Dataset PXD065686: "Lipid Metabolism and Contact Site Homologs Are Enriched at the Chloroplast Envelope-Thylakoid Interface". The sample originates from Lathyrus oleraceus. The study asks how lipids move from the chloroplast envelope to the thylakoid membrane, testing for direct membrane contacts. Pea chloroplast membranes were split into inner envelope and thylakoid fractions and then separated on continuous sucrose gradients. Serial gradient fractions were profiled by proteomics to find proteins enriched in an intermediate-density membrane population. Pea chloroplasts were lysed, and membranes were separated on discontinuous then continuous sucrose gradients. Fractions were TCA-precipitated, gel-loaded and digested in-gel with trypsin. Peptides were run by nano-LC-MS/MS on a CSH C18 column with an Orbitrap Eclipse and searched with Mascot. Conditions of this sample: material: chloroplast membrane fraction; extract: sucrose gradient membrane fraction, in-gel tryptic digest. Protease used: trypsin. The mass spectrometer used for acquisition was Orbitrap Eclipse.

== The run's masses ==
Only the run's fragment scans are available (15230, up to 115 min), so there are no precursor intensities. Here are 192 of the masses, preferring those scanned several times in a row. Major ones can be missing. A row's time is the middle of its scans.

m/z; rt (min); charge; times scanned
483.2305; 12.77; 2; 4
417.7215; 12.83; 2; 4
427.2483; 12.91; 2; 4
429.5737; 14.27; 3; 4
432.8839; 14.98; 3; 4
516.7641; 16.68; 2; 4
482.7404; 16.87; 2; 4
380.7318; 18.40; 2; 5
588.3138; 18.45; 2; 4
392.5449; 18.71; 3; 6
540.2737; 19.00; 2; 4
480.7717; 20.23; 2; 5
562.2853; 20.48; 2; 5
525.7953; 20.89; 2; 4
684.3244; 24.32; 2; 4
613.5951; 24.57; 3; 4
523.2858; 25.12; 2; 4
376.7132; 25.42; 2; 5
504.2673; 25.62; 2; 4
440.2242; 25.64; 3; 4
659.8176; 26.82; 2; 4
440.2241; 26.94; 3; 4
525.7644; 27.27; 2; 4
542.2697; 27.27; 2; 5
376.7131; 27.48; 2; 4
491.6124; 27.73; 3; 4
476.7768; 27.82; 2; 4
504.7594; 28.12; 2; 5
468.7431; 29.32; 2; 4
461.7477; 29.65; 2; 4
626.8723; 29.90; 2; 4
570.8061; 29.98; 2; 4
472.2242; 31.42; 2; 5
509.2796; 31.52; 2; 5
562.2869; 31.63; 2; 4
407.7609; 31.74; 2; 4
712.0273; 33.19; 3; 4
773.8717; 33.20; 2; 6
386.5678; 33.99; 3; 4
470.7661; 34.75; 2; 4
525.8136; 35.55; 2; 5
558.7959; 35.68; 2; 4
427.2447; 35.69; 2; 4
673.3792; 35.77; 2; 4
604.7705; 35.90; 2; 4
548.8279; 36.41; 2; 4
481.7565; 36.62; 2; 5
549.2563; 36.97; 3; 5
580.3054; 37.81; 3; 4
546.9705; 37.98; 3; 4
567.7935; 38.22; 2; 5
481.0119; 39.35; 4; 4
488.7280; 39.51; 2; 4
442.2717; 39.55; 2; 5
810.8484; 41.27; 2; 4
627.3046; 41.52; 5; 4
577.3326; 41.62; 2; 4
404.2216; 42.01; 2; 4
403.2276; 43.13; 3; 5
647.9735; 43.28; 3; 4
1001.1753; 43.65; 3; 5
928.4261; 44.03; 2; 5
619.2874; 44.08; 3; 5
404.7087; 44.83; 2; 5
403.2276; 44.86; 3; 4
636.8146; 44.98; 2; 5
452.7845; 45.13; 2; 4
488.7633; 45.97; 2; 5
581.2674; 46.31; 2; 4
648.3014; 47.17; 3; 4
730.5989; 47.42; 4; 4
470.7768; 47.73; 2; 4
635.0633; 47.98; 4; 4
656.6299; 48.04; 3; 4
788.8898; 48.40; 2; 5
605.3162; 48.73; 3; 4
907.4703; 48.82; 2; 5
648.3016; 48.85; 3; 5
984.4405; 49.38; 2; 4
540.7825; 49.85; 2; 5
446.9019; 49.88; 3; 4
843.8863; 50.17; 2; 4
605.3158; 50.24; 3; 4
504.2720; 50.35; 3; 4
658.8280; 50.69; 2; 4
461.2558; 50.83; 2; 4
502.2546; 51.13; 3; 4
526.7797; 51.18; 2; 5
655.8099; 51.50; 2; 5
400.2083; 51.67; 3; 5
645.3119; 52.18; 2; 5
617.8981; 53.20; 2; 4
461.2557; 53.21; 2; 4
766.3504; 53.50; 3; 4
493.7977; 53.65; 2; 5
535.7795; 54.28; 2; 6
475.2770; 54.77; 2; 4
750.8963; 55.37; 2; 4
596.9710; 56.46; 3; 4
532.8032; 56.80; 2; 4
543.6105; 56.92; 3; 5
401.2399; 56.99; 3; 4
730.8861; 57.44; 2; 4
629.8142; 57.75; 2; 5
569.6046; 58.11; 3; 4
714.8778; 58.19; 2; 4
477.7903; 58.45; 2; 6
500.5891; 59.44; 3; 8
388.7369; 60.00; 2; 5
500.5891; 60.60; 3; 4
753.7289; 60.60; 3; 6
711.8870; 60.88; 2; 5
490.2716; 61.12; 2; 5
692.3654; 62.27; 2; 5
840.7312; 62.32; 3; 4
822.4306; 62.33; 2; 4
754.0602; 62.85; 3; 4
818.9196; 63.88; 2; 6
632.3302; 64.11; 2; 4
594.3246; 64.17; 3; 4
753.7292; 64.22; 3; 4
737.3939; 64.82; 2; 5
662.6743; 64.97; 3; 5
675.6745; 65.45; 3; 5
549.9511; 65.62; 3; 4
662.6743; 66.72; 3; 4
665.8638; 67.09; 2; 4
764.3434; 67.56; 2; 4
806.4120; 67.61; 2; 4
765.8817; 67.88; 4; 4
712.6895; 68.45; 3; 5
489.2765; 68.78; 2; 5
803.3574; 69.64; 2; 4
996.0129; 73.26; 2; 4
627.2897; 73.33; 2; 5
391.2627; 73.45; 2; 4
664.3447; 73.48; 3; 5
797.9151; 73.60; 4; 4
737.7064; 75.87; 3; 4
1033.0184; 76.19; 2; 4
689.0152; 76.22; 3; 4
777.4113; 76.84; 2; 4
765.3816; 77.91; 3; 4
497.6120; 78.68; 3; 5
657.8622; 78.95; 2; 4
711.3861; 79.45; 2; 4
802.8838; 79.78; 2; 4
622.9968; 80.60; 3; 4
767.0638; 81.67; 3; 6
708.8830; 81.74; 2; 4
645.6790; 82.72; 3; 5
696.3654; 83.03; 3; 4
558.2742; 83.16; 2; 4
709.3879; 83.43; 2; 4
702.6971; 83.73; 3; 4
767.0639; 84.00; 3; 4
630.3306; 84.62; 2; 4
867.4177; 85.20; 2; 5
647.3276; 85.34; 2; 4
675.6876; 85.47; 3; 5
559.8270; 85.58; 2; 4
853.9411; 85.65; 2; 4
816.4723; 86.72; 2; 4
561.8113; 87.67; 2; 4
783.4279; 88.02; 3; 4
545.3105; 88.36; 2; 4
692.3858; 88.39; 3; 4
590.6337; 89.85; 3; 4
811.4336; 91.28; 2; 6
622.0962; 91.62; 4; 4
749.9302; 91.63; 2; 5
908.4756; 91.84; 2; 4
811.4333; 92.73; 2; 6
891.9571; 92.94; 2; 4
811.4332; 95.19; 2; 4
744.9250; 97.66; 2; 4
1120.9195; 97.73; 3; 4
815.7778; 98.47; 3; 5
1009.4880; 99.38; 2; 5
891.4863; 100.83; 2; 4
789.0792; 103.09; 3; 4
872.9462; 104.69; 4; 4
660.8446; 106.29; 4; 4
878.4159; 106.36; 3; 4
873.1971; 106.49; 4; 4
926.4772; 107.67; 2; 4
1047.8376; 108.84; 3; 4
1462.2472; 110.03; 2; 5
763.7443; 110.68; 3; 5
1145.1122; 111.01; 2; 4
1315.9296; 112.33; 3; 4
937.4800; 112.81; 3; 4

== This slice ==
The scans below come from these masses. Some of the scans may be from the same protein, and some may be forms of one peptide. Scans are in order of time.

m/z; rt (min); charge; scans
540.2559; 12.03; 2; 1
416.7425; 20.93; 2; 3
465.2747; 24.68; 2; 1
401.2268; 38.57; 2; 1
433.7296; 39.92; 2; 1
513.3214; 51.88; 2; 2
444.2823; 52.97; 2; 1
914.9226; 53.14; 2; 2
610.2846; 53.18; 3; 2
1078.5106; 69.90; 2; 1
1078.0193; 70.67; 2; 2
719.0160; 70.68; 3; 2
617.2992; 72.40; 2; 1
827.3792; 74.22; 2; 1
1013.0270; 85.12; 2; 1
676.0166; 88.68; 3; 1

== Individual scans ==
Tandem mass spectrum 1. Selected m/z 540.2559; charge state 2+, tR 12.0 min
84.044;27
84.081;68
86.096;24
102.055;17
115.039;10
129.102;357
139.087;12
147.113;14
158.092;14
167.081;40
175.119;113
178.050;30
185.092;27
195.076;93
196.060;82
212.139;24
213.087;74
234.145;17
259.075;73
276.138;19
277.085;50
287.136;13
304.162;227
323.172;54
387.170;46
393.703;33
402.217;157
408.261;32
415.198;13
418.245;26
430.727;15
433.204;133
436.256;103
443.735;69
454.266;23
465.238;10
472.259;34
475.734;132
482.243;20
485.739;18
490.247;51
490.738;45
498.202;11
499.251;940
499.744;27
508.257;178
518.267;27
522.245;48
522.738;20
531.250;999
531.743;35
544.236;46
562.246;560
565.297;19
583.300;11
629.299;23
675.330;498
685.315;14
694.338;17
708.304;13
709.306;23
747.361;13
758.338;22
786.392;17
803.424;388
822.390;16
Top hit: EM(ox)KIEEER (prob. 0.99)
Labelled peaks: 175.119 [y1] | 304.162 [y2] | 433.204 [y3] | 562.246 [y4] | 675.330 [y5] | 803.424 [y6] | 402.217 [y6^2] | 475.734 [y7^2] | 277.085 [b2] | 518.267 [b4] | 158.092 [y1-NH3] | 287.136 [y2-NH3] | 415.198 [y3-H2O] | 544.236 [y4-H2O] | 393.703 [y6-NH3^2] | 443.735 [y7-CH4SO^2] | 213.087 [b2-CH4SO] | 259.075 [b2-H2O] | 387.170 [b3-H2O] | 454.266 [b4-CH4SO] | 629.299 [b5-H2O] | 758.338 [b6-H2O] | 102.055 [a1] | 508.257 [parent-CH4SO^2] | 531.250 [parent-H2O^2] | 531.743 [parent-NH3^2] | 276.138 [internal-M(ox)K] | 84.044 [imm E-H2O] | 84.081 [imm K-NH3] | 86.096 [imm L/I]

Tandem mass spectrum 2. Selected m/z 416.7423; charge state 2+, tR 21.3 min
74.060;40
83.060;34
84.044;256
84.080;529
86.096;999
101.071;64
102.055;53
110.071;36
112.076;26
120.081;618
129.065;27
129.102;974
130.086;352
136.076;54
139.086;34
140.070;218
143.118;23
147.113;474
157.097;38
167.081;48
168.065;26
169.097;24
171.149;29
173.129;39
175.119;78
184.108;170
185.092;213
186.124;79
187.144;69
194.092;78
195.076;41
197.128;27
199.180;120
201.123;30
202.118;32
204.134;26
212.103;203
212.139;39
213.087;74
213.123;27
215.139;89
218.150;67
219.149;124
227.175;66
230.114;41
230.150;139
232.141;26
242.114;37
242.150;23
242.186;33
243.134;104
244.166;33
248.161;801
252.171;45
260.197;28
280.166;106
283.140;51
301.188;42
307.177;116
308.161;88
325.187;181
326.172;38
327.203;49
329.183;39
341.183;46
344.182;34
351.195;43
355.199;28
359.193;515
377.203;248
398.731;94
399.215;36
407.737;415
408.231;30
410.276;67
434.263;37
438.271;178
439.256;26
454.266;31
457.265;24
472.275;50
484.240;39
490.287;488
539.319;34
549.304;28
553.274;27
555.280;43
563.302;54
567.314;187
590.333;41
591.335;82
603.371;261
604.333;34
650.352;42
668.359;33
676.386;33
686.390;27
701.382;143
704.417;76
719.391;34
Top hit: QTLLETK (prob. 0.99)
Labelled peaks: 147.113 [y1] | 248.161 [y2] | 377.203 [y3] | 490.287 [y4] | 603.371 [y5] | 704.417 [y6] | 230.114 [b2] | 129.102 [y1-H2O] | 130.086 [y1-NH3] | 230.150 [y2-H2O] | 359.193 [y3-H2O] | 472.275 [y4-H2O] | 212.103 [b2-H2O] | 213.087 [b2-NH3] | 325.187 [b3-H2O] | 326.172 [b3-NH3] | 438.271 [b4-H2O] | 439.256 [b4-NH3] | 567.314 [b5-H2O] | 668.359 [b6-H2O] | 101.071 [a1] | 202.118 [a2] | 407.737 [parent-H2O^2] | 408.231 [parent-NH3^2] | 187.144 [internal-TL-CO] | 197.128 [internal-TL-H2O] | 199.180 [internal-LL-CO] | 215.139 [internal-TL] | 227.175 [internal-LL] | 243.134 [internal-LE] | 344.182 [internal-LET] | 457.265 [internal-TLLE] | 74.060 [imm T] | 84.044 [imm E-H2O] | 84.080 [imm K-NH3] | 86.096 [imm L/I] | 102.055 [imm E]

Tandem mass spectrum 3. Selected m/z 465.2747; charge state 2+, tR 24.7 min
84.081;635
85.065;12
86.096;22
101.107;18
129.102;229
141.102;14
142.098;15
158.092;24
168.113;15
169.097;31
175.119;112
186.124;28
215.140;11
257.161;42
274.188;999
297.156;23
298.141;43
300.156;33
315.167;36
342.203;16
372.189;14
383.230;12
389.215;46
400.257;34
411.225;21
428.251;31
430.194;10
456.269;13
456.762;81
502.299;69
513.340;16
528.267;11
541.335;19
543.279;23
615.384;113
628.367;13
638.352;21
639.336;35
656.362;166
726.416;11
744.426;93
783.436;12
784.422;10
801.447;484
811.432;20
Top hit: KGELLDVR (prob. 0.99)
Labelled peaks: 175.119 [y1] | 274.188 [y2] | 389.215 [y3] | 502.299 [y4] | 615.384 [y5] | 744.426 [y6] | 801.447 [y7] | 186.124 [b2] | 315.167 [b3] | 428.251 [b4] | 541.335 [b5] | 656.362 [b6] | 158.092 [y1-NH3] | 257.161 [y2-NH3] | 372.189 [y3-NH3] | 726.416 [y6-H2O] | 783.436 [y7-H2O] | 784.422 [y7-NH3] | 168.113 [b2-H2O] | 169.097 [b2-NH3] | 297.156 [b3-H2O] | 298.141 [b3-NH3] | 411.225 [b4-NH3] | 638.352 [b6-H2O] | 639.336 [b6-NH3] | 101.107 [a1] | 400.257 [a4] | 513.340 [a5] | 628.367 [a6] | 456.269 [parent-H2O^2] | 456.762 [parent-NH3^2] | 300.156 [internal-GEL] | 342.203 [internal-LLD] | 84.081 [imm K-NH3] | 86.096 [imm L/I]

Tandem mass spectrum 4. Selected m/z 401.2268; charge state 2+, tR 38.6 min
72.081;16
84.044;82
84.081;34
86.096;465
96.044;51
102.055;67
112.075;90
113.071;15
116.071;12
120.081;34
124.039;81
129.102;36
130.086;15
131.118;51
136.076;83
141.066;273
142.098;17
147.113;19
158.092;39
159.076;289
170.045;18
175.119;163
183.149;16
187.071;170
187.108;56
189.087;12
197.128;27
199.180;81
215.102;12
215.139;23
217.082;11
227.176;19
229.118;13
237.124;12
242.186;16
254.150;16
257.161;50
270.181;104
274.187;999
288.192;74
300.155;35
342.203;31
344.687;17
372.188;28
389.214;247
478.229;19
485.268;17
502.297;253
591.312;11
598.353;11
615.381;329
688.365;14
Relative to scan 3, the neutral mass is about 128.10 Da lighter. Shared peaks include scan 3's y1, y2, y3, y4 and y5. Moved by the same mass: that scan's b3 to 187.071 (b2 here), b4 to 300.155 (b3 here).
Top hit: GELLDVR (prob. 0.95)
Labelled peaks: 175.119 [y1] | 274.187 [y2] | 389.214 [y3] | 502.297 [y4] | 615.381 [y5] | 187.071 [b2] | 300.155 [b3] | 158.092 [y1-NH3] | 257.161 [y2-NH3] | 372.188 [y3-NH3] | 485.268 [y4-NH3] | 598.353 [y5-NH3] | 159.076 [a2] | 187.108 [internal-DV-CO] | 199.180 [internal-LL-CO] | 215.102 [internal-DV] | 227.176 [internal-LL] | 229.118 [internal-LD] | 342.203 [internal-LLD] | 72.081 [imm V] | 84.044 [imm E-H2O] | 86.096 [imm L/I] | 102.055 [imm E]

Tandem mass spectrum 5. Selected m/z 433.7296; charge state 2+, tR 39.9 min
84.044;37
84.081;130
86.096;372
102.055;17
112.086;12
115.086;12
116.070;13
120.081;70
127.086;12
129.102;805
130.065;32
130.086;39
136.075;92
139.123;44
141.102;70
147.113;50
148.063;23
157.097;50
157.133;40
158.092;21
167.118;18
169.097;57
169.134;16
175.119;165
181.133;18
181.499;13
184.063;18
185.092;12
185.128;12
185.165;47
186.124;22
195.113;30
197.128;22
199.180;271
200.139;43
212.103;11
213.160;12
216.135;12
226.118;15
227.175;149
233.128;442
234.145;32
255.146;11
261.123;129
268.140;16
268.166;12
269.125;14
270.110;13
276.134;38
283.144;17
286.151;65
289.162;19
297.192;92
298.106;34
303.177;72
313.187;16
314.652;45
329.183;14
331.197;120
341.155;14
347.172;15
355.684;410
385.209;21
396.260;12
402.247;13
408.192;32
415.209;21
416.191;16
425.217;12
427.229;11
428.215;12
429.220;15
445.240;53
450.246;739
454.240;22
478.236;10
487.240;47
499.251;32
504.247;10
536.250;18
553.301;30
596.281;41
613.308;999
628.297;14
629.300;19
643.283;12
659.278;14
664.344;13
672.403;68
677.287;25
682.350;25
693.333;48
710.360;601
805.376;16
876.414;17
Top hit: GVPYFQR (prob. 0.98)
Labelled peaks: 175.119 [y1] | 303.177 [y2] | 450.246 [y3] | 613.308 [y4] | 710.360 [y5] | 355.684 [y5^2] | 157.097 [b2] | 158.092 [y1-NH3] | 286.151 [y2-NH3] | 596.281 [y4-NH3] | 693.333 [y5-NH3] | 347.172 [y5-NH3^2] | 129.102 [a2] | 425.217 [parent-NH3^2] | 169.134 [internal-VP-CO] | 197.128 [internal-VP] | 233.128 [internal-PY-CO] | 261.123 [internal-PY] | 276.134 [internal-FQ] | 408.192 [internal-PYF] | 536.250 [internal-PYFQ] | 84.044 [imm Q-NH3] | 112.086 [imm R-NH3] | 120.081 [imm F] | 136.075 [imm Y]

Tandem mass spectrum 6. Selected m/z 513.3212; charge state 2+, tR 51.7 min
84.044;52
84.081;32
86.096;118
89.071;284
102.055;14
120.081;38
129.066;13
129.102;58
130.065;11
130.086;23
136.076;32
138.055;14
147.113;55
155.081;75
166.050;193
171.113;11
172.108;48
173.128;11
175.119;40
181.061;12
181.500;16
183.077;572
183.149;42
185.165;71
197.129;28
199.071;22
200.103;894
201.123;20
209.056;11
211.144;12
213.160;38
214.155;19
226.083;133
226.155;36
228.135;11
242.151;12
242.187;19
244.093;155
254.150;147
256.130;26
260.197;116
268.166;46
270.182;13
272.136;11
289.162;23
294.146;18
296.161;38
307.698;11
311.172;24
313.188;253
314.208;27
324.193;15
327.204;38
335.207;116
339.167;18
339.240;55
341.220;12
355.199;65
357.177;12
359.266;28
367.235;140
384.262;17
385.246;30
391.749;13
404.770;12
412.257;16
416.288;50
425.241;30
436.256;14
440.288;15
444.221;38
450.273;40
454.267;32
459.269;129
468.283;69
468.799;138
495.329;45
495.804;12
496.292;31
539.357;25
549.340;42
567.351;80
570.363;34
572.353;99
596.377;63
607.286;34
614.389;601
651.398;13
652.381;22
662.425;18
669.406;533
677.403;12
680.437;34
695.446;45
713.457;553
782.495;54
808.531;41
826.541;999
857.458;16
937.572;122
Top hit: AQLVTPGVLK (prob. 0.99)
Labelled peaks: 147.113 [y1] | 260.197 [y2] | 359.266 [y3] | 416.288 [y4] | 614.389 [y6] | 307.698 [y6^2] | 713.457 [y7] | 826.541 [y8] | 200.103 [b2] | 313.188 [b3] | 412.257 [b4] | 129.102 [y1-H2O] | 130.086 [y1-NH3] | 242.187 [y2-H2O] | 596.377 [y6-H2O] | 695.446 [y7-H2O] | 808.531 [y8-H2O] | 404.770 [y8-H2O^2] | 937.572 [y9-NH3] | 468.799 [y9-H2O^2] | 183.077 [b2-NH3] | 296.161 [b3-NH3] | 172.108 [a2] | 384.262 [a4] | 155.081 [internal-PG] | 173.128 [internal-VT-CO] | 185.165 [internal-LV-CO] | 201.123 [internal-VT] | 213.160 [internal-LV] | 214.155 [internal-QL-CO] | 242.151 [internal-QL] | 254.150 [internal-PGV] | 256.130 [internal-TPG] | 270.182 [internal-GVL] | 314.208 [internal-LVT] | 341.220 [internal-QLV] | 355.199 [internal-VTPG] | 367.235 [internal-PGVL] | 84.044 [imm Q-NH3] | 84.081 [imm K-NH3] | 86.096 [imm L/I]
Likely co-fragmented peptide: ENLPLGINR (2+), giving 175.119 [y1] | 244.093 [b2] | 289.162 [y2] | 357.177 [b3] | 459.269 [y4] | 572.353 [y5] | 669.406 [y6] | 782.495 [y7]

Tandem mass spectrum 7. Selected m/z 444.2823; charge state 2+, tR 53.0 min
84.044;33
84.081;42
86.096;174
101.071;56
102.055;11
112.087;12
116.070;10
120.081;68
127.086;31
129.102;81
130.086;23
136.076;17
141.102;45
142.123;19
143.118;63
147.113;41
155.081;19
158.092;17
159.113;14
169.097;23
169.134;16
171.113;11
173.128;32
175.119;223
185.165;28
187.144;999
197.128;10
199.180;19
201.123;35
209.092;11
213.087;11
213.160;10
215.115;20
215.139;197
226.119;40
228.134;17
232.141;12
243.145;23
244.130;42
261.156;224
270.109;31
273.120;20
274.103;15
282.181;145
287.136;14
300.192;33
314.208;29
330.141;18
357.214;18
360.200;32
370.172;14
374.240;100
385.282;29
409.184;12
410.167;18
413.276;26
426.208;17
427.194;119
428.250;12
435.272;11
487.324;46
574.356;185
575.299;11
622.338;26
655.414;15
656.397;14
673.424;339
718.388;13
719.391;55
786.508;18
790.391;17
Top hit: TLVSLINK (prob. 0.99)
Labelled peaks: 147.113 [y1] | 261.156 [y2] | 374.240 [y3] | 487.324 [y4] | 574.356 [y5] | 673.424 [y6] | 786.508 [y7] | 215.139 [b2] | 314.208 [b3] | 129.102 [y1-H2O] | 130.086 [y1-NH3] | 243.145 [y2-H2O] | 244.130 [y2-NH3] | 357.214 [y3-NH3] | 655.414 [y6-H2O] | 656.397 [y6-NH3] | 197.128 [b2-H2O] | 187.144 [a2] | 435.272 [parent-H2O^2] | 173.128 [internal-SL-CO] | 185.165 [internal-LV-CO] | 201.123 [internal-SL] | 213.160 [internal-LV] | 228.134 [internal-IN] | 282.181 [internal-LVS-H2O] | 300.192 [internal-LVS] | 413.276 [internal-LVSL] | 428.250 [internal-SLIN] | 84.081 [imm K-NH3] | 86.096 [imm L/I]

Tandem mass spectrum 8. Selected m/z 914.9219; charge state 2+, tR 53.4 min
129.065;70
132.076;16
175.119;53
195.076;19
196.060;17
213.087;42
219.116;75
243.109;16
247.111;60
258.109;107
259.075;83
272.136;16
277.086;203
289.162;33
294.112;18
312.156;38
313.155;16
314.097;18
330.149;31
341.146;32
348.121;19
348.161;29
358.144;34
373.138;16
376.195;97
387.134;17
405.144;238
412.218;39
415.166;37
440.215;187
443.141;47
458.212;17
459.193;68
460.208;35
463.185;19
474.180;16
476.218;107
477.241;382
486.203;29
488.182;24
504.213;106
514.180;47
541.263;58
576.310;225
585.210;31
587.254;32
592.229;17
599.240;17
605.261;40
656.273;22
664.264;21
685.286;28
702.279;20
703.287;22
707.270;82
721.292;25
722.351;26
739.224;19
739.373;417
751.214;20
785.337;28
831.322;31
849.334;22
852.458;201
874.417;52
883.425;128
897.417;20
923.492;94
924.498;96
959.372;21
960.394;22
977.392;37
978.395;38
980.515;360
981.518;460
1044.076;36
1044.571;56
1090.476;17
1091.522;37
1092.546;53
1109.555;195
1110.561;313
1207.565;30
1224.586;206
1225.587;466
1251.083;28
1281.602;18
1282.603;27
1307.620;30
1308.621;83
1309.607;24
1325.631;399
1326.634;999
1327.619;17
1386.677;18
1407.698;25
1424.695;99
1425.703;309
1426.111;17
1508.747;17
Top hit: GAEM(ox)VTDEGAIYVTSNR (prob. 0.99)
Labelled peaks: 175.119 [y1] | 289.162 [y2] | 376.195 [y3] | 477.241 [y4] | 576.310 [y5] | 739.373 [y6] | 852.458 [y7] | 923.492 [y8] | 980.515 [y9] | 1109.555 [y10] | 1224.586 [y11] | 1325.631 [y12] | 1424.695 [y13] | 129.065 [b2] | 258.109 [b3] | 405.144 [b4] | 504.213 [b5] | 605.261 [b6] | 849.334 [b8] | 977.392 [b10] | 1090.476 [b11] | 272.136 [y2-NH3] | 722.351 [y6-NH3] | 1207.565 [y11-NH3] | 1307.620 [y12-H2O] | 341.146 [b4-CH4SO] | 387.134 [b4-H2O] | 440.215 [b5-CH4SO] | 486.203 [b5-H2O] | 541.263 [b6-CH4SO] | 587.254 [b6-H2O] | 702.279 [b7-H2O] | 831.322 [b8-H2O] | 959.372 [b10-H2O] | 476.218 [a5] | 219.116 [internal-M(ox)V-CO] | 247.111 [internal-M(ox)V] | 259.075 [internal-EM(ox)-H2O] | 277.086 [internal-EM(ox)] | 330.149 [internal-M(ox)VT-H2O] | 348.121 [internal-AEM(ox)] | 348.161 [internal-M(ox)VT] | 373.138 [internal-DEGA] | 463.185 [internal-M(ox)VTD] | 924.498 [y8 isotope] | 978.395 [b10 isotope]

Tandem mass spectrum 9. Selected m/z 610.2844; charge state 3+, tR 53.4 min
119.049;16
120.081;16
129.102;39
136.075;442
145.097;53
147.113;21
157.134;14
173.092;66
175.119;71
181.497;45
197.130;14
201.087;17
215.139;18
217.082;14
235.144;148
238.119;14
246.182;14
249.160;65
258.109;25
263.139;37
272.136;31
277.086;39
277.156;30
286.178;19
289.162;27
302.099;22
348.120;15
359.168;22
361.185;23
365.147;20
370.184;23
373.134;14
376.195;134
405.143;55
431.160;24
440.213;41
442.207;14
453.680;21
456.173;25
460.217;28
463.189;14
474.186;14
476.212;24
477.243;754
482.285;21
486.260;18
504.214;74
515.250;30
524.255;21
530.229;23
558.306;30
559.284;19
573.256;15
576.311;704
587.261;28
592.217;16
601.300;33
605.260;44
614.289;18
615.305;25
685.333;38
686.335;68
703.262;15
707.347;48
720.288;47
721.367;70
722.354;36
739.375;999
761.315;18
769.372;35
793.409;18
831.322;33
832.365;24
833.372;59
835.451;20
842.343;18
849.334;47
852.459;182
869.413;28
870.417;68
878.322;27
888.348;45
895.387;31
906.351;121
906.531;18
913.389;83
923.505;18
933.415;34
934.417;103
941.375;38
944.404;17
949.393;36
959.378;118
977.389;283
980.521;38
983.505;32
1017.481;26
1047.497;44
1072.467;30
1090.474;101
The same neutral mass as scan 8, in a different charge state and at about the same time. Shared peaks include that scan's y1, y2, y3, y4, y5, y6, y7 and y9.
Top hit: GAEM(ox)VTDEGAIYVTSNR (prob. 0.99)
Labelled peaks: 175.119 [y1] | 289.162 [y2] | 376.195 [y3] | 477.243 [y4] | 576.311 [y5] | 739.375 [y6] | 852.459 [y7] | 980.521 [y9] | 258.109 [b3] | 405.143 [b4] | 504.214 [b5] | 605.260 [b6] | 720.288 [b7] | 849.334 [b8] | 906.351 [b9] | 977.389 [b10] | 1090.474 [b11] | 272.136 [y2-NH3] | 359.168 [y3-NH3] | 460.217 [y4-NH3] | 559.284 [y5-NH3] | 721.367 [y6-H2O] | 722.354 [y6-NH3] | 361.185 [y6-H2O^2] | 440.213 [b5-CH4SO] | 831.322 [b8-H2O] | 888.348 [b9-H2O] | 913.389 [b10-CH4SO] | 959.378 [b10-H2O] | 1072.467 [b11-H2O] | 949.393 [a10] | 173.092 [internal-AE-CO] | 201.087 [internal-AE] | 217.082 [internal-TD] | 235.144 [internal-YV-CO] | 249.160 [internal-IY-CO] | 263.139 [internal-YV] | 277.086 [internal-EM(ox)] | 277.156 [internal-IY] | 302.099 [internal-DEG] | 348.120 [internal-AEM(ox)] | 373.134 [internal-DEGA] | 463.189 [internal-M(ox)VTD] | 136.075 [imm Y]

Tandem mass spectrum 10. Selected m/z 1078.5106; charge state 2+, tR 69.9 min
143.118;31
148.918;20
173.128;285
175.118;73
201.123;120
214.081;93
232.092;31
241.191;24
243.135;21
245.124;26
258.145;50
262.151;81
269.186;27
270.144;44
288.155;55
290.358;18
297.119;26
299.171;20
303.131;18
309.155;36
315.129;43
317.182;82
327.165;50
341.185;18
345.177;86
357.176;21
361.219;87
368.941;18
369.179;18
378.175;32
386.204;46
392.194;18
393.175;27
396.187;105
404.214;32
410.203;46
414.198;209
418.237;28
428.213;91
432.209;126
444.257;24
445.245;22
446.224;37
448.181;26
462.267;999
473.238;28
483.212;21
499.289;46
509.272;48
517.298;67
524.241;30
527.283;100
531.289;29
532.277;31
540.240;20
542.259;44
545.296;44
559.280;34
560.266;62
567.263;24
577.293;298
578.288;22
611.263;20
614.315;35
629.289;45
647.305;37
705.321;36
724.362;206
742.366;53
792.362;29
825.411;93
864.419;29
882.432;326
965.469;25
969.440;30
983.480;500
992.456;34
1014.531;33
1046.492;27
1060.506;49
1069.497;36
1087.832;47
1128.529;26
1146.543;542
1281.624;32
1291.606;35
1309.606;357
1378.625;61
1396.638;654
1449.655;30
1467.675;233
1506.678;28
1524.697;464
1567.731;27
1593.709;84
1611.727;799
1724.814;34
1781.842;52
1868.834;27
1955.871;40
Top hit: TVSSGISGASYYTGTFN(deam)TVSR (prob. 0.99)
Labelled peaks: 175.118 [y1] | 262.151 [y2] | 361.219 [y3] | 462.267 [y4] | 577.293 [y5] | 724.362 [y6] | 825.411 [y7] | 882.432 [y8] | 983.480 [y9] | 1146.543 [y10] | 1309.606 [y11] | 1396.638 [y12] | 1467.675 [y13] | 1524.697 [y14] | 1611.727 [y15] | 1724.814 [y16] | 1781.842 [y17] | 201.123 [b2] | 288.155 [b3] | 432.209 [b5] | 545.296 [b6] | 245.124 [y2-NH3] | 444.257 [y4-H2O] | 445.245 [y4-NH3] | 559.280 [y5-H2O] | 560.266 [y5-NH3] | 864.419 [y8-H2O] | 965.469 [y9-H2O] | 1128.529 [y10-H2O] | 1291.606 [y11-H2O] | 1378.625 [y12-H2O] | 1449.655 [y13-H2O] | 1506.678 [y14-H2O] | 1593.709 [y15-H2O] | 969.440 [y19-H2O^2] | 270.144 [b3-H2O] | 357.176 [b4-H2O] | 414.198 [b5-H2O] | 527.283 [b6-H2O] | 614.315 [b7-H2O] | 742.366 [b9-H2O] | 173.128 [a2] | 404.214 [a5] | 517.298 [a6] | 1069.497 [parent-H2O^2] | 214.081 [internal-SSG-H2O] | 232.092 [internal-SSG] | 258.145 [internal-SGI] | 303.131 [internal-SGAS] | 345.177 [internal-SSGI]

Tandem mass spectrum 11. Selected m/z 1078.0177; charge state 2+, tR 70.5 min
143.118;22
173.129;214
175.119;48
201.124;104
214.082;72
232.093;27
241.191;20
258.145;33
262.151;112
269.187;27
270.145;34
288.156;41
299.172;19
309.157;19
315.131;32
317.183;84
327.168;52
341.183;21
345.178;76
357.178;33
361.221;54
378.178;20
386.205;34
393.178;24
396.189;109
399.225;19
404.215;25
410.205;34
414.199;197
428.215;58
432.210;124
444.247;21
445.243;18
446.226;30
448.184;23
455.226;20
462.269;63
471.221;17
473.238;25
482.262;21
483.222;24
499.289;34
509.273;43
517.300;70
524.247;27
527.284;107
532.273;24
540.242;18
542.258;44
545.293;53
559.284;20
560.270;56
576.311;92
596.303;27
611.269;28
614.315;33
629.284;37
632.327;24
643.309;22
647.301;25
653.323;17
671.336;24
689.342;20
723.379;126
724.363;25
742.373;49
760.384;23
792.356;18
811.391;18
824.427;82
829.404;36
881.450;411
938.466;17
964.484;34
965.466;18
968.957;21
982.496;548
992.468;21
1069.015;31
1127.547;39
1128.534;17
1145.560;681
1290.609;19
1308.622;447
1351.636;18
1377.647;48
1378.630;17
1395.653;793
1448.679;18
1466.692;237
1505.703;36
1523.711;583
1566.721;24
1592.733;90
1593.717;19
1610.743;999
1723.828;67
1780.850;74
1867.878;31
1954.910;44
Against scan 10, this peptide measures about 0.99 Da lighter. Recurring here: that scan's b2, b3, b5, b6, y1, y2, y3 and y4. Shifted by that mass: that scan's y5 to 576.311, y6 to 723.379, y7 to 824.427, y8 to 881.450, y9 to 982.496.
Top hit: TVSSGISGASYYTGTFNTVSR (prob. 0.99)
Labelled peaks: 175.119 [y1] | 262.151 [y2] | 361.221 [y3] | 462.269 [y4] | 576.311 [y5] | 723.379 [y6] | 824.427 [y7] | 881.450 [y8] | 982.496 [y9] | 1145.560 [y10] | 1308.622 [y11] | 1395.653 [y12] | 1466.692 [y13] | 1523.711 [y14] | 1610.743 [y15] | 1723.828 [y16] | 1780.850 [y17] | 1867.878 [y18] | 1954.910 [y19] | 201.124 [b2] | 288.156 [b3] | 432.210 [b5] | 545.293 [b6] | 632.327 [b7] | 689.342 [b8] | 760.384 [b9] | 445.243 [y4-NH3] | 559.284 [y5-NH3] | 964.484 [y9-H2O] | 965.466 [y9-NH3] | 1127.547 [y10-H2O] | 1128.534 [y10-NH3] | 1290.609 [y11-H2O] | 1377.647 [y12-H2O] | 1378.630 [y12-NH3] | 1448.679 [y13-H2O] | 1505.703 [y14-H2O] | 1592.733 [y15-H2O] | 1593.717 [y15-NH3] | 968.957 [y19-H2O^2] | 270.145 [b3-H2O] | 357.178 [b4-H2O] | 414.199 [b5-H2O] | 527.284 [b6-H2O] | 614.315 [b7-H2O] | 671.336 [b8-H2O] | 742.373 [b9-H2O] | 829.404 [b10-H2O] | 992.468 [b11-H2O] | 173.129 [a2] | 404.215 [a5] | 517.300 [a6] | 1069.015 [parent-H2O^2] | 214.082 [internal-SSG-H2O] | 232.093 [internal-SSG] | 258.145 [internal-SGI] | 345.178 [internal-SSGI]

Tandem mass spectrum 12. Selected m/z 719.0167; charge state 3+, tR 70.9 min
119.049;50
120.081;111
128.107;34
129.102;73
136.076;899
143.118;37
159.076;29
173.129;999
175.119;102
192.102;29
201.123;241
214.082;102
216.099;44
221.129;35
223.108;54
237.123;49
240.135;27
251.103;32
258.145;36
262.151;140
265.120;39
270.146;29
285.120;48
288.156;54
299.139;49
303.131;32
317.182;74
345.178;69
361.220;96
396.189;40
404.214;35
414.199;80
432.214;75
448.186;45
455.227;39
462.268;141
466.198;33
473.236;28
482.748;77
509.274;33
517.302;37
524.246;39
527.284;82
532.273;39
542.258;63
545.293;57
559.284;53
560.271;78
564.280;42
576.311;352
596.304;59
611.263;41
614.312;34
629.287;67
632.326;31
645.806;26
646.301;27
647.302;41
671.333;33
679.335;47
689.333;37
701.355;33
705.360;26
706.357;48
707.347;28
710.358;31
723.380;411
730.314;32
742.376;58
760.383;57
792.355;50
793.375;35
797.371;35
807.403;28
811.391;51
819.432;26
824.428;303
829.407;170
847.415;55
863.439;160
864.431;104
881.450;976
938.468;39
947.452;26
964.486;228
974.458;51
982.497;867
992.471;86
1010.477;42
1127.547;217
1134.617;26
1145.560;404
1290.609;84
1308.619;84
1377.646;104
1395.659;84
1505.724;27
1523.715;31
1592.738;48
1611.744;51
Same neutral mass as scan 11, in a different charge state and at about the same time. Recurring here: that scan's y6, y7, y8, y9, y10, y11, y12 and y14.
Top hit: TVSSGISGASYYTGTFNTVSR (prob. 0.99)
Labelled peaks: 175.119 [y1] | 262.151 [y2] | 361.220 [y3] | 462.268 [y4] | 576.311 [y5] | 723.380 [y6] | 824.428 [y7] | 881.450 [y8] | 982.497 [y9] | 1145.560 [y10] | 1308.619 [y11] | 1395.659 [y12] | 1523.715 [y14] | 201.123 [b2] | 288.156 [b3] | 432.214 [b5] | 545.293 [b6] | 632.326 [b7] | 760.383 [b9] | 847.415 [b10] | 1010.477 [b11] | 559.284 [y5-NH3] | 706.357 [y6-NH3] | 807.403 [y7-NH3] | 863.439 [y8-H2O] | 964.486 [y9-H2O] | 482.748 [y9-H2O^2] | 1127.547 [y10-H2O] | 564.280 [y10-H2O^2] | 1290.609 [y11-H2O] | 645.806 [y11-H2O^2] | 646.301 [y11-NH3^2] | 1377.646 [y12-H2O] | 1592.738 [y15-H2O] | 797.371 [y15-NH3^2] | 270.146 [b3-H2O] | 414.199 [b5-H2O] | 527.284 [b6-H2O] | 614.312 [b7-H2O] | 671.333 [b8-H2O] | 742.376 [b9-H2O] | 829.407 [b10-H2O] | 992.471 [b11-H2O] | 173.129 [a2] | 404.214 [a5] | 517.302 [a6] | 159.076 [internal-AS] | 216.099 [internal-NT] | 223.108 [internal-SY-CO] | 237.123 [internal-YT-CO] | 240.135 [internal-SGI-H2O] | 251.103 [internal-SY] | 258.145 [internal-SGI] | 265.120 [internal-YT] | 303.131 [internal-SGAS] | 345.178 [internal-SSGI] | 120.081 [imm F] | 136.076 [imm Y]

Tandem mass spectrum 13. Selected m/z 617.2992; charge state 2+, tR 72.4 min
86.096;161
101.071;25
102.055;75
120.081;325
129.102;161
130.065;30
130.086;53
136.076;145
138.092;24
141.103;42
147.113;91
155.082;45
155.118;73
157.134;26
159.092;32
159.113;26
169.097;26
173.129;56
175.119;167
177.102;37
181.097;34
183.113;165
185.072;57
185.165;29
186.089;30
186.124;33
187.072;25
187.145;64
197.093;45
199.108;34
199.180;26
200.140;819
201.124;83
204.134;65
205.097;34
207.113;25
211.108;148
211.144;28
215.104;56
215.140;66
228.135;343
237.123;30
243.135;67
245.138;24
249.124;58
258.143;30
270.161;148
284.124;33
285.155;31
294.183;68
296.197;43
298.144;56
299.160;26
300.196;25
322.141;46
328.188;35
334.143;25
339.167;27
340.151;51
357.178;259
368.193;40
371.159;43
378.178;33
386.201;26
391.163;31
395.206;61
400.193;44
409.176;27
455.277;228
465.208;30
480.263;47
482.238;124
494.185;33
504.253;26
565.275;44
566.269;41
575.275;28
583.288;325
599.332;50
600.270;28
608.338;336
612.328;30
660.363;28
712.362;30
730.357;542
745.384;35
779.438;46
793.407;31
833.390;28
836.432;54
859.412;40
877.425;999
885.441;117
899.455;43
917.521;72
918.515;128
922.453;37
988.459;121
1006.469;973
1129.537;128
Top hit: NLEFFTSGYR (prob. 0.99)
Labelled peaks: 175.119 [y1] | 395.206 [y3] | 482.238 [y4] | 583.288 [y5] | 730.357 [y6] | 877.425 [y7] | 1006.469 [y8] | 228.135 [b2] | 357.178 [b3] | 504.253 [b4] | 378.178 [y3-NH3] | 465.208 [y4-NH3] | 565.275 [y5-H2O] | 859.412 [y7-H2O] | 988.459 [y8-H2O] | 211.108 [b2-NH3] | 339.167 [b3-H2O] | 340.151 [b3-NH3] | 200.140 [a2] | 215.140 [internal-LE-CO] | 243.135 [internal-LE] | 249.124 [internal-FT] | 409.176 [internal-TSGY] | 86.096 [imm L/I] | 102.055 [imm E] | 120.081 [imm F] | 136.076 [imm Y]

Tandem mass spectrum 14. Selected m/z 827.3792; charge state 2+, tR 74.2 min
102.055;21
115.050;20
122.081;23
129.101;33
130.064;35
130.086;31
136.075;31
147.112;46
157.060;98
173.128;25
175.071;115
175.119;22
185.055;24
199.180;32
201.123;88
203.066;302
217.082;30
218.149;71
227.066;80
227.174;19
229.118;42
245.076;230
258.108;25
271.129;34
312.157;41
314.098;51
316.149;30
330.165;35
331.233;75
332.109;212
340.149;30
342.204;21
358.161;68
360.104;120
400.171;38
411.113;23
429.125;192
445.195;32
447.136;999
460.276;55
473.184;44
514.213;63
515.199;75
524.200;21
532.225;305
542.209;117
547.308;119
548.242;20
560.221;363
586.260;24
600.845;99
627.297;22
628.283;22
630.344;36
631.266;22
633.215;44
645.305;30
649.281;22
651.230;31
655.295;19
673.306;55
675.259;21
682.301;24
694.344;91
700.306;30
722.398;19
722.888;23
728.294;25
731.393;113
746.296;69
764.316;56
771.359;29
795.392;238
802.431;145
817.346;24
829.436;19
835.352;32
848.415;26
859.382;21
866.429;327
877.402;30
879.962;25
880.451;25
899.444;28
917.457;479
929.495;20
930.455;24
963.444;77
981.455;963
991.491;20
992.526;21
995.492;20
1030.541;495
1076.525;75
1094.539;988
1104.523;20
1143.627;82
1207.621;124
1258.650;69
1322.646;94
Top hit: SDEDIIDATM(ox)SELAK (prob. 0.99)
Labelled peaks: 147.112 [y1] | 218.149 [y2] | 331.233 [y3] | 460.276 [y4] | 547.308 [y5] | 694.344 [y6] | 795.392 [y7] | 866.429 [y8] | 981.455 [y9] | 1094.539 [y10] | 1207.621 [y11] | 1322.646 [y12] | 203.066 [b2] | 332.109 [b3] | 447.136 [b4] | 560.221 [b5] | 673.306 [b6] | 129.101 [y1-H2O] | 130.086 [y1-NH3] | 201.123 [y2-NH3] | 630.344 [y6-CH4SO] | 731.393 [y7-CH4SO] | 802.431 [y8-CH4SO] | 848.415 [y8-H2O] | 917.457 [y9-CH4SO] | 963.444 [y9-H2O] | 1030.541 [y10-CH4SO] | 1076.525 [y10-H2O] | 1143.627 [y11-CH4SO] | 1258.650 [y12-CH4SO] | 185.055 [b2-H2O] | 314.098 [b3-H2O] | 429.125 [b4-H2O] | 542.209 [b5-H2O] | 655.295 [b6-H2O] | 175.071 [a2] | 532.225 [a5] | 645.305 [a6] | 199.180 [internal-II-CO] | 217.082 [internal-SE] | 227.066 [internal-DE-H2O] | 227.174 [internal-II] | 229.118 [internal-DI] | 245.076 [internal-DE] | 312.157 [internal-SEL-H2O] | 330.165 [internal-SEL] | 340.149 [internal-EDI-H2O] | 342.204 [internal-DII] | 358.161 [internal-EDI] | 360.104 [internal-DED] | 473.184 [internal-DEDI] | 102.055 [imm E]

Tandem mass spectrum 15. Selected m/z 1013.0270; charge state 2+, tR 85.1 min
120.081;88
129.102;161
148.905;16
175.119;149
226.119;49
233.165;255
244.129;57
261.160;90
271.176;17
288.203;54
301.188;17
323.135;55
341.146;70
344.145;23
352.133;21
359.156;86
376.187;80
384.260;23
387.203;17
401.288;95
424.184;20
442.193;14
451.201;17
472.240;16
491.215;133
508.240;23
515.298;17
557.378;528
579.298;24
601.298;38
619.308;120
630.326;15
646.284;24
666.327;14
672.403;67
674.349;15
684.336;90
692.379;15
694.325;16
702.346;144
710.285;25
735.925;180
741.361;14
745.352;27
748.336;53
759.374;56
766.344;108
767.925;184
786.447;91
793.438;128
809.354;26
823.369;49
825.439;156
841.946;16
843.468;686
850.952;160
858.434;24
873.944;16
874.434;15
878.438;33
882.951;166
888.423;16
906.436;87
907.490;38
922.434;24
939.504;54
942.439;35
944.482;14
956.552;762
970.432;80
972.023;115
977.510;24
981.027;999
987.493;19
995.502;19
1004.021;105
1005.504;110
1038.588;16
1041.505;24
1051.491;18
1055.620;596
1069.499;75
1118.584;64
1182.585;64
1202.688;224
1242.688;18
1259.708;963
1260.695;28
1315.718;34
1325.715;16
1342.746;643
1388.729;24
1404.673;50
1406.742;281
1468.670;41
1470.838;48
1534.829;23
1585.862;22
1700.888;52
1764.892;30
Top hit: FIDDKM(ox)GFVLGNDGVLLR (prob. 0.99)
Labelled peaks: 175.119 [y1] | 288.203 [y2] | 401.288 [y3] | 557.378 [y5] | 672.403 [y6] | 786.447 [y7] | 843.468 [y8] | 956.552 [y9] | 1055.620 [y10] | 1202.688 [y11] | 1259.708 [y12] | 1406.742 [y13] | 1534.829 [y14] | 767.925 [y14^2] | 825.439 [y15^2] | 1764.892 [y16] | 882.951 [y16^2] | 261.160 [b2] | 376.187 [b3] | 491.215 [b4] | 619.308 [b5] | 766.344 [b6] | 823.369 [b7] | 970.432 [b8] | 1069.499 [b9] | 1182.585 [b10] | 1468.670 [b13] | 271.176 [y2-NH3] | 384.260 [y3-NH3] | 1038.588 [y10-NH3] | 1242.688 [y12-NH3] | 1342.746 [y13-CH4SO] | 1388.729 [y13-H2O] | 1470.838 [y14-CH4SO] | 735.925 [y14-CH4SO^2] | 1585.862 [y15-CH4SO] | 793.438 [y15-CH4SO^2] | 1700.888 [y16-CH4SO] | 850.952 [y16-CH4SO^2] | 873.944 [y16-H2O^2] | 874.434 [y16-NH3^2] | 601.298 [b5-H2O] | 702.346 [b6-CH4SO] | 748.336 [b6-H2O] | 906.436 [b8-CH4SO] | 1005.504 [b9-CH4SO] | 1051.491 [b9-H2O] | 1118.584 [b10-CH4SO] | 1404.673 [b13-CH4SO] | 233.165 [a2] | 942.439 [a8] | 1041.505 [a9] | 981.027 [parent-CH4SO^2] | 1004.021 [parent-H2O^2] | 244.129 [internal-DK] | 344.145 [internal-IDD] | 352.133 [internal-M(ox)GF] | 359.156 [internal-DDK] | 451.201 [internal-M(ox)GFV] | 472.240 [internal-IDDK] | 120.081 [imm F]

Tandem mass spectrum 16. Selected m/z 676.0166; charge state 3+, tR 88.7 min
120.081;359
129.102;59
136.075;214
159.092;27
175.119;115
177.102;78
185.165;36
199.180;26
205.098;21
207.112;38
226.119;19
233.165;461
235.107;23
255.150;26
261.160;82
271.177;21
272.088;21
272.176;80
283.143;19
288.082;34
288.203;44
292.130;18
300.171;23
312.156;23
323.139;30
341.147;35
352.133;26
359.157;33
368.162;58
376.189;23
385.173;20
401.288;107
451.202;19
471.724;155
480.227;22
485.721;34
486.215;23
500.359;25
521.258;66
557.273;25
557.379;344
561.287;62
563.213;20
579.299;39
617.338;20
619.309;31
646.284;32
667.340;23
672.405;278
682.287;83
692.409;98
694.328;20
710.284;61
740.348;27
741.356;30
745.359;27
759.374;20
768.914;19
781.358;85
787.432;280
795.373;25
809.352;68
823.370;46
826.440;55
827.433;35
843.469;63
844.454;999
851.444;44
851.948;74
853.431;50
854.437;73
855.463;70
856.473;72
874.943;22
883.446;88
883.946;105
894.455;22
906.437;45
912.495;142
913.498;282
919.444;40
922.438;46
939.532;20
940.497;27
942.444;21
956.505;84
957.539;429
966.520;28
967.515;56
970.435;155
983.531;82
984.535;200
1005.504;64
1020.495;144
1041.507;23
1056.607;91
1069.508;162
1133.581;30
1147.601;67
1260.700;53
Against scan 15, the neutral mass is about 0.99 Da heavier. Recurring here: that scan's b7, b8, b9, y1, y2, y3, y5 and y6. Shifted by that mass: scan 15's y7 to 787.432, y8 to 844.454, y9 to 957.539, y10 to 1056.607, y12 to 1260.700.
Top hit: FIDDKM(ox)GFVLGN(deam)DGVLLR (prob. 0.99)
Labelled peaks: 175.119 [y1] | 288.203 [y2] | 401.288 [y3] | 500.359 [y4] | 557.379 [y5] | 672.405 [y6] | 787.432 [y7] | 844.454 [y8] | 957.539 [y9] | 1056.607 [y10] | 1260.700 [y12] | 883.446 [y16^2] | 261.160 [b2] | 376.189 [b3] | 619.309 [b5] | 823.370 [b7] | 970.435 [b8] | 485.721 [b8^2] | 1069.508 [b9] | 271.177 [y2-NH3] | 826.440 [y8-H2O] | 827.433 [y8-NH3] | 939.532 [y9-H2O] | 851.444 [y16-CH4SO^2] | 759.374 [b7-CH4SO] | 906.437 [b8-CH4SO] | 1005.504 [b9-CH4SO] | 233.165 [a2] | 795.373 [a7] | 942.444 [a8] | 1041.507 [a9] | 177.102 [internal-GF-CO] | 205.098 [internal-GF] | 288.082 [internal-GN(deam)D] | 352.133 [internal-M(ox)GF] | 359.157 [internal-DDK] | 451.202 [internal-M(ox)GFV] | 480.227 [internal-KM(ox)GF] | 120.081 [imm F] | 851.948 [y16-CH4SO^2 isotope] | 883.946 [y16^2 isotope]

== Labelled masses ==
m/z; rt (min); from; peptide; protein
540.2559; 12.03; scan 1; EM(ox)KIEEER; RPL9
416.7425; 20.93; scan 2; QTLLETK; Photosynthesis system II assembly factor Ycf48/Hcf136-like domain-containing protein (A0A9D4ZY36)
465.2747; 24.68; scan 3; KGELLDVR; RPL9
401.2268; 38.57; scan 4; GELLDVR; RPL9
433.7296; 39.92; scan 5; GVPYFQR; Phytoene dehydrogenase (A0A9D4WQ12)
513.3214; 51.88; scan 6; AQLVTPGVLK; RPL9
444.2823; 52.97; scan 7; TLVSLINK; acetylglutamate kinase (A0A9D5AD54)
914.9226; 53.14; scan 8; GAEM(ox)VTDEGAIYVTSNR; Photosynthesis system II assembly factor Ycf48/Hcf136-like domain-containing protein (A0A9D4ZY36)
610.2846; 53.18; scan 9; GAEM(ox)VTDEGAIYVTSNR; Photosynthesis system II assembly factor Ycf48/Hcf136-like domain-containing protein (A0A9D4ZY36)
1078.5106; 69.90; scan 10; TVSSGISGASYYTGTFN(deam)TVSR; Photosynthesis system II assembly factor Ycf48/Hcf136-like domain-containing protein (A0A9D4ZY36)
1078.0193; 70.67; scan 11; TVSSGISGASYYTGTFNTVSR; Photosynthesis system II assembly factor Ycf48/Hcf136-like domain-containing protein (A0A9D4ZY36)
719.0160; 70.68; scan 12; TVSSGISGASYYTGTFNTVSR; Photosynthesis system II assembly factor Ycf48/Hcf136-like domain-containing protein (A0A9D4ZY36)
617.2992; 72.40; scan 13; NLEFFTSGYR; Canalicular multispecific organic anion transporter 1 (A0A9D5GY39)
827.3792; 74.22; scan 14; SDEDIIDATM(ox)SELAK; Phytoene dehydrogenase (A0A9D4WQ12)
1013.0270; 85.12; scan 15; FIDDKM(ox)GFVLGNDGVLLR; Photosynthesis system II assembly factor Ycf48/Hcf136-like domain-containing protein (A0A9D4ZY36)
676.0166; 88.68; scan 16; FIDDKM(ox)GFVLGN(deam)DGVLLR; Photosynthesis system II assembly factor Ycf48/Hcf136-like domain-containing protein (A0A9D4ZY36)

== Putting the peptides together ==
- Scans 1, 3, 4 and 6: 4 peptides of Large ribosomal subunit protein bL9c (RPL9, P11894). These scans cover residues 61-68 and 82-99 of its 194 residues.
- Scans 2, 8, 9, 10, 11, 12, 15 and 16: 4 peptides of Photosynthesis system II assembly factor Ycf48/Hcf136-like domain-containing protein (KIW84_074030, A0A9D4ZY36). These scans cover residues 109-115, 190-206, 225-245 and 374-391 of its 394 residues.
- Scans 5 and 14: 2 peptides of Phytoene dehydrogenase (KIW84_052927, A0A9D4WQ12). These scans cover residues 394-400 and 470-484 of its 582 residues.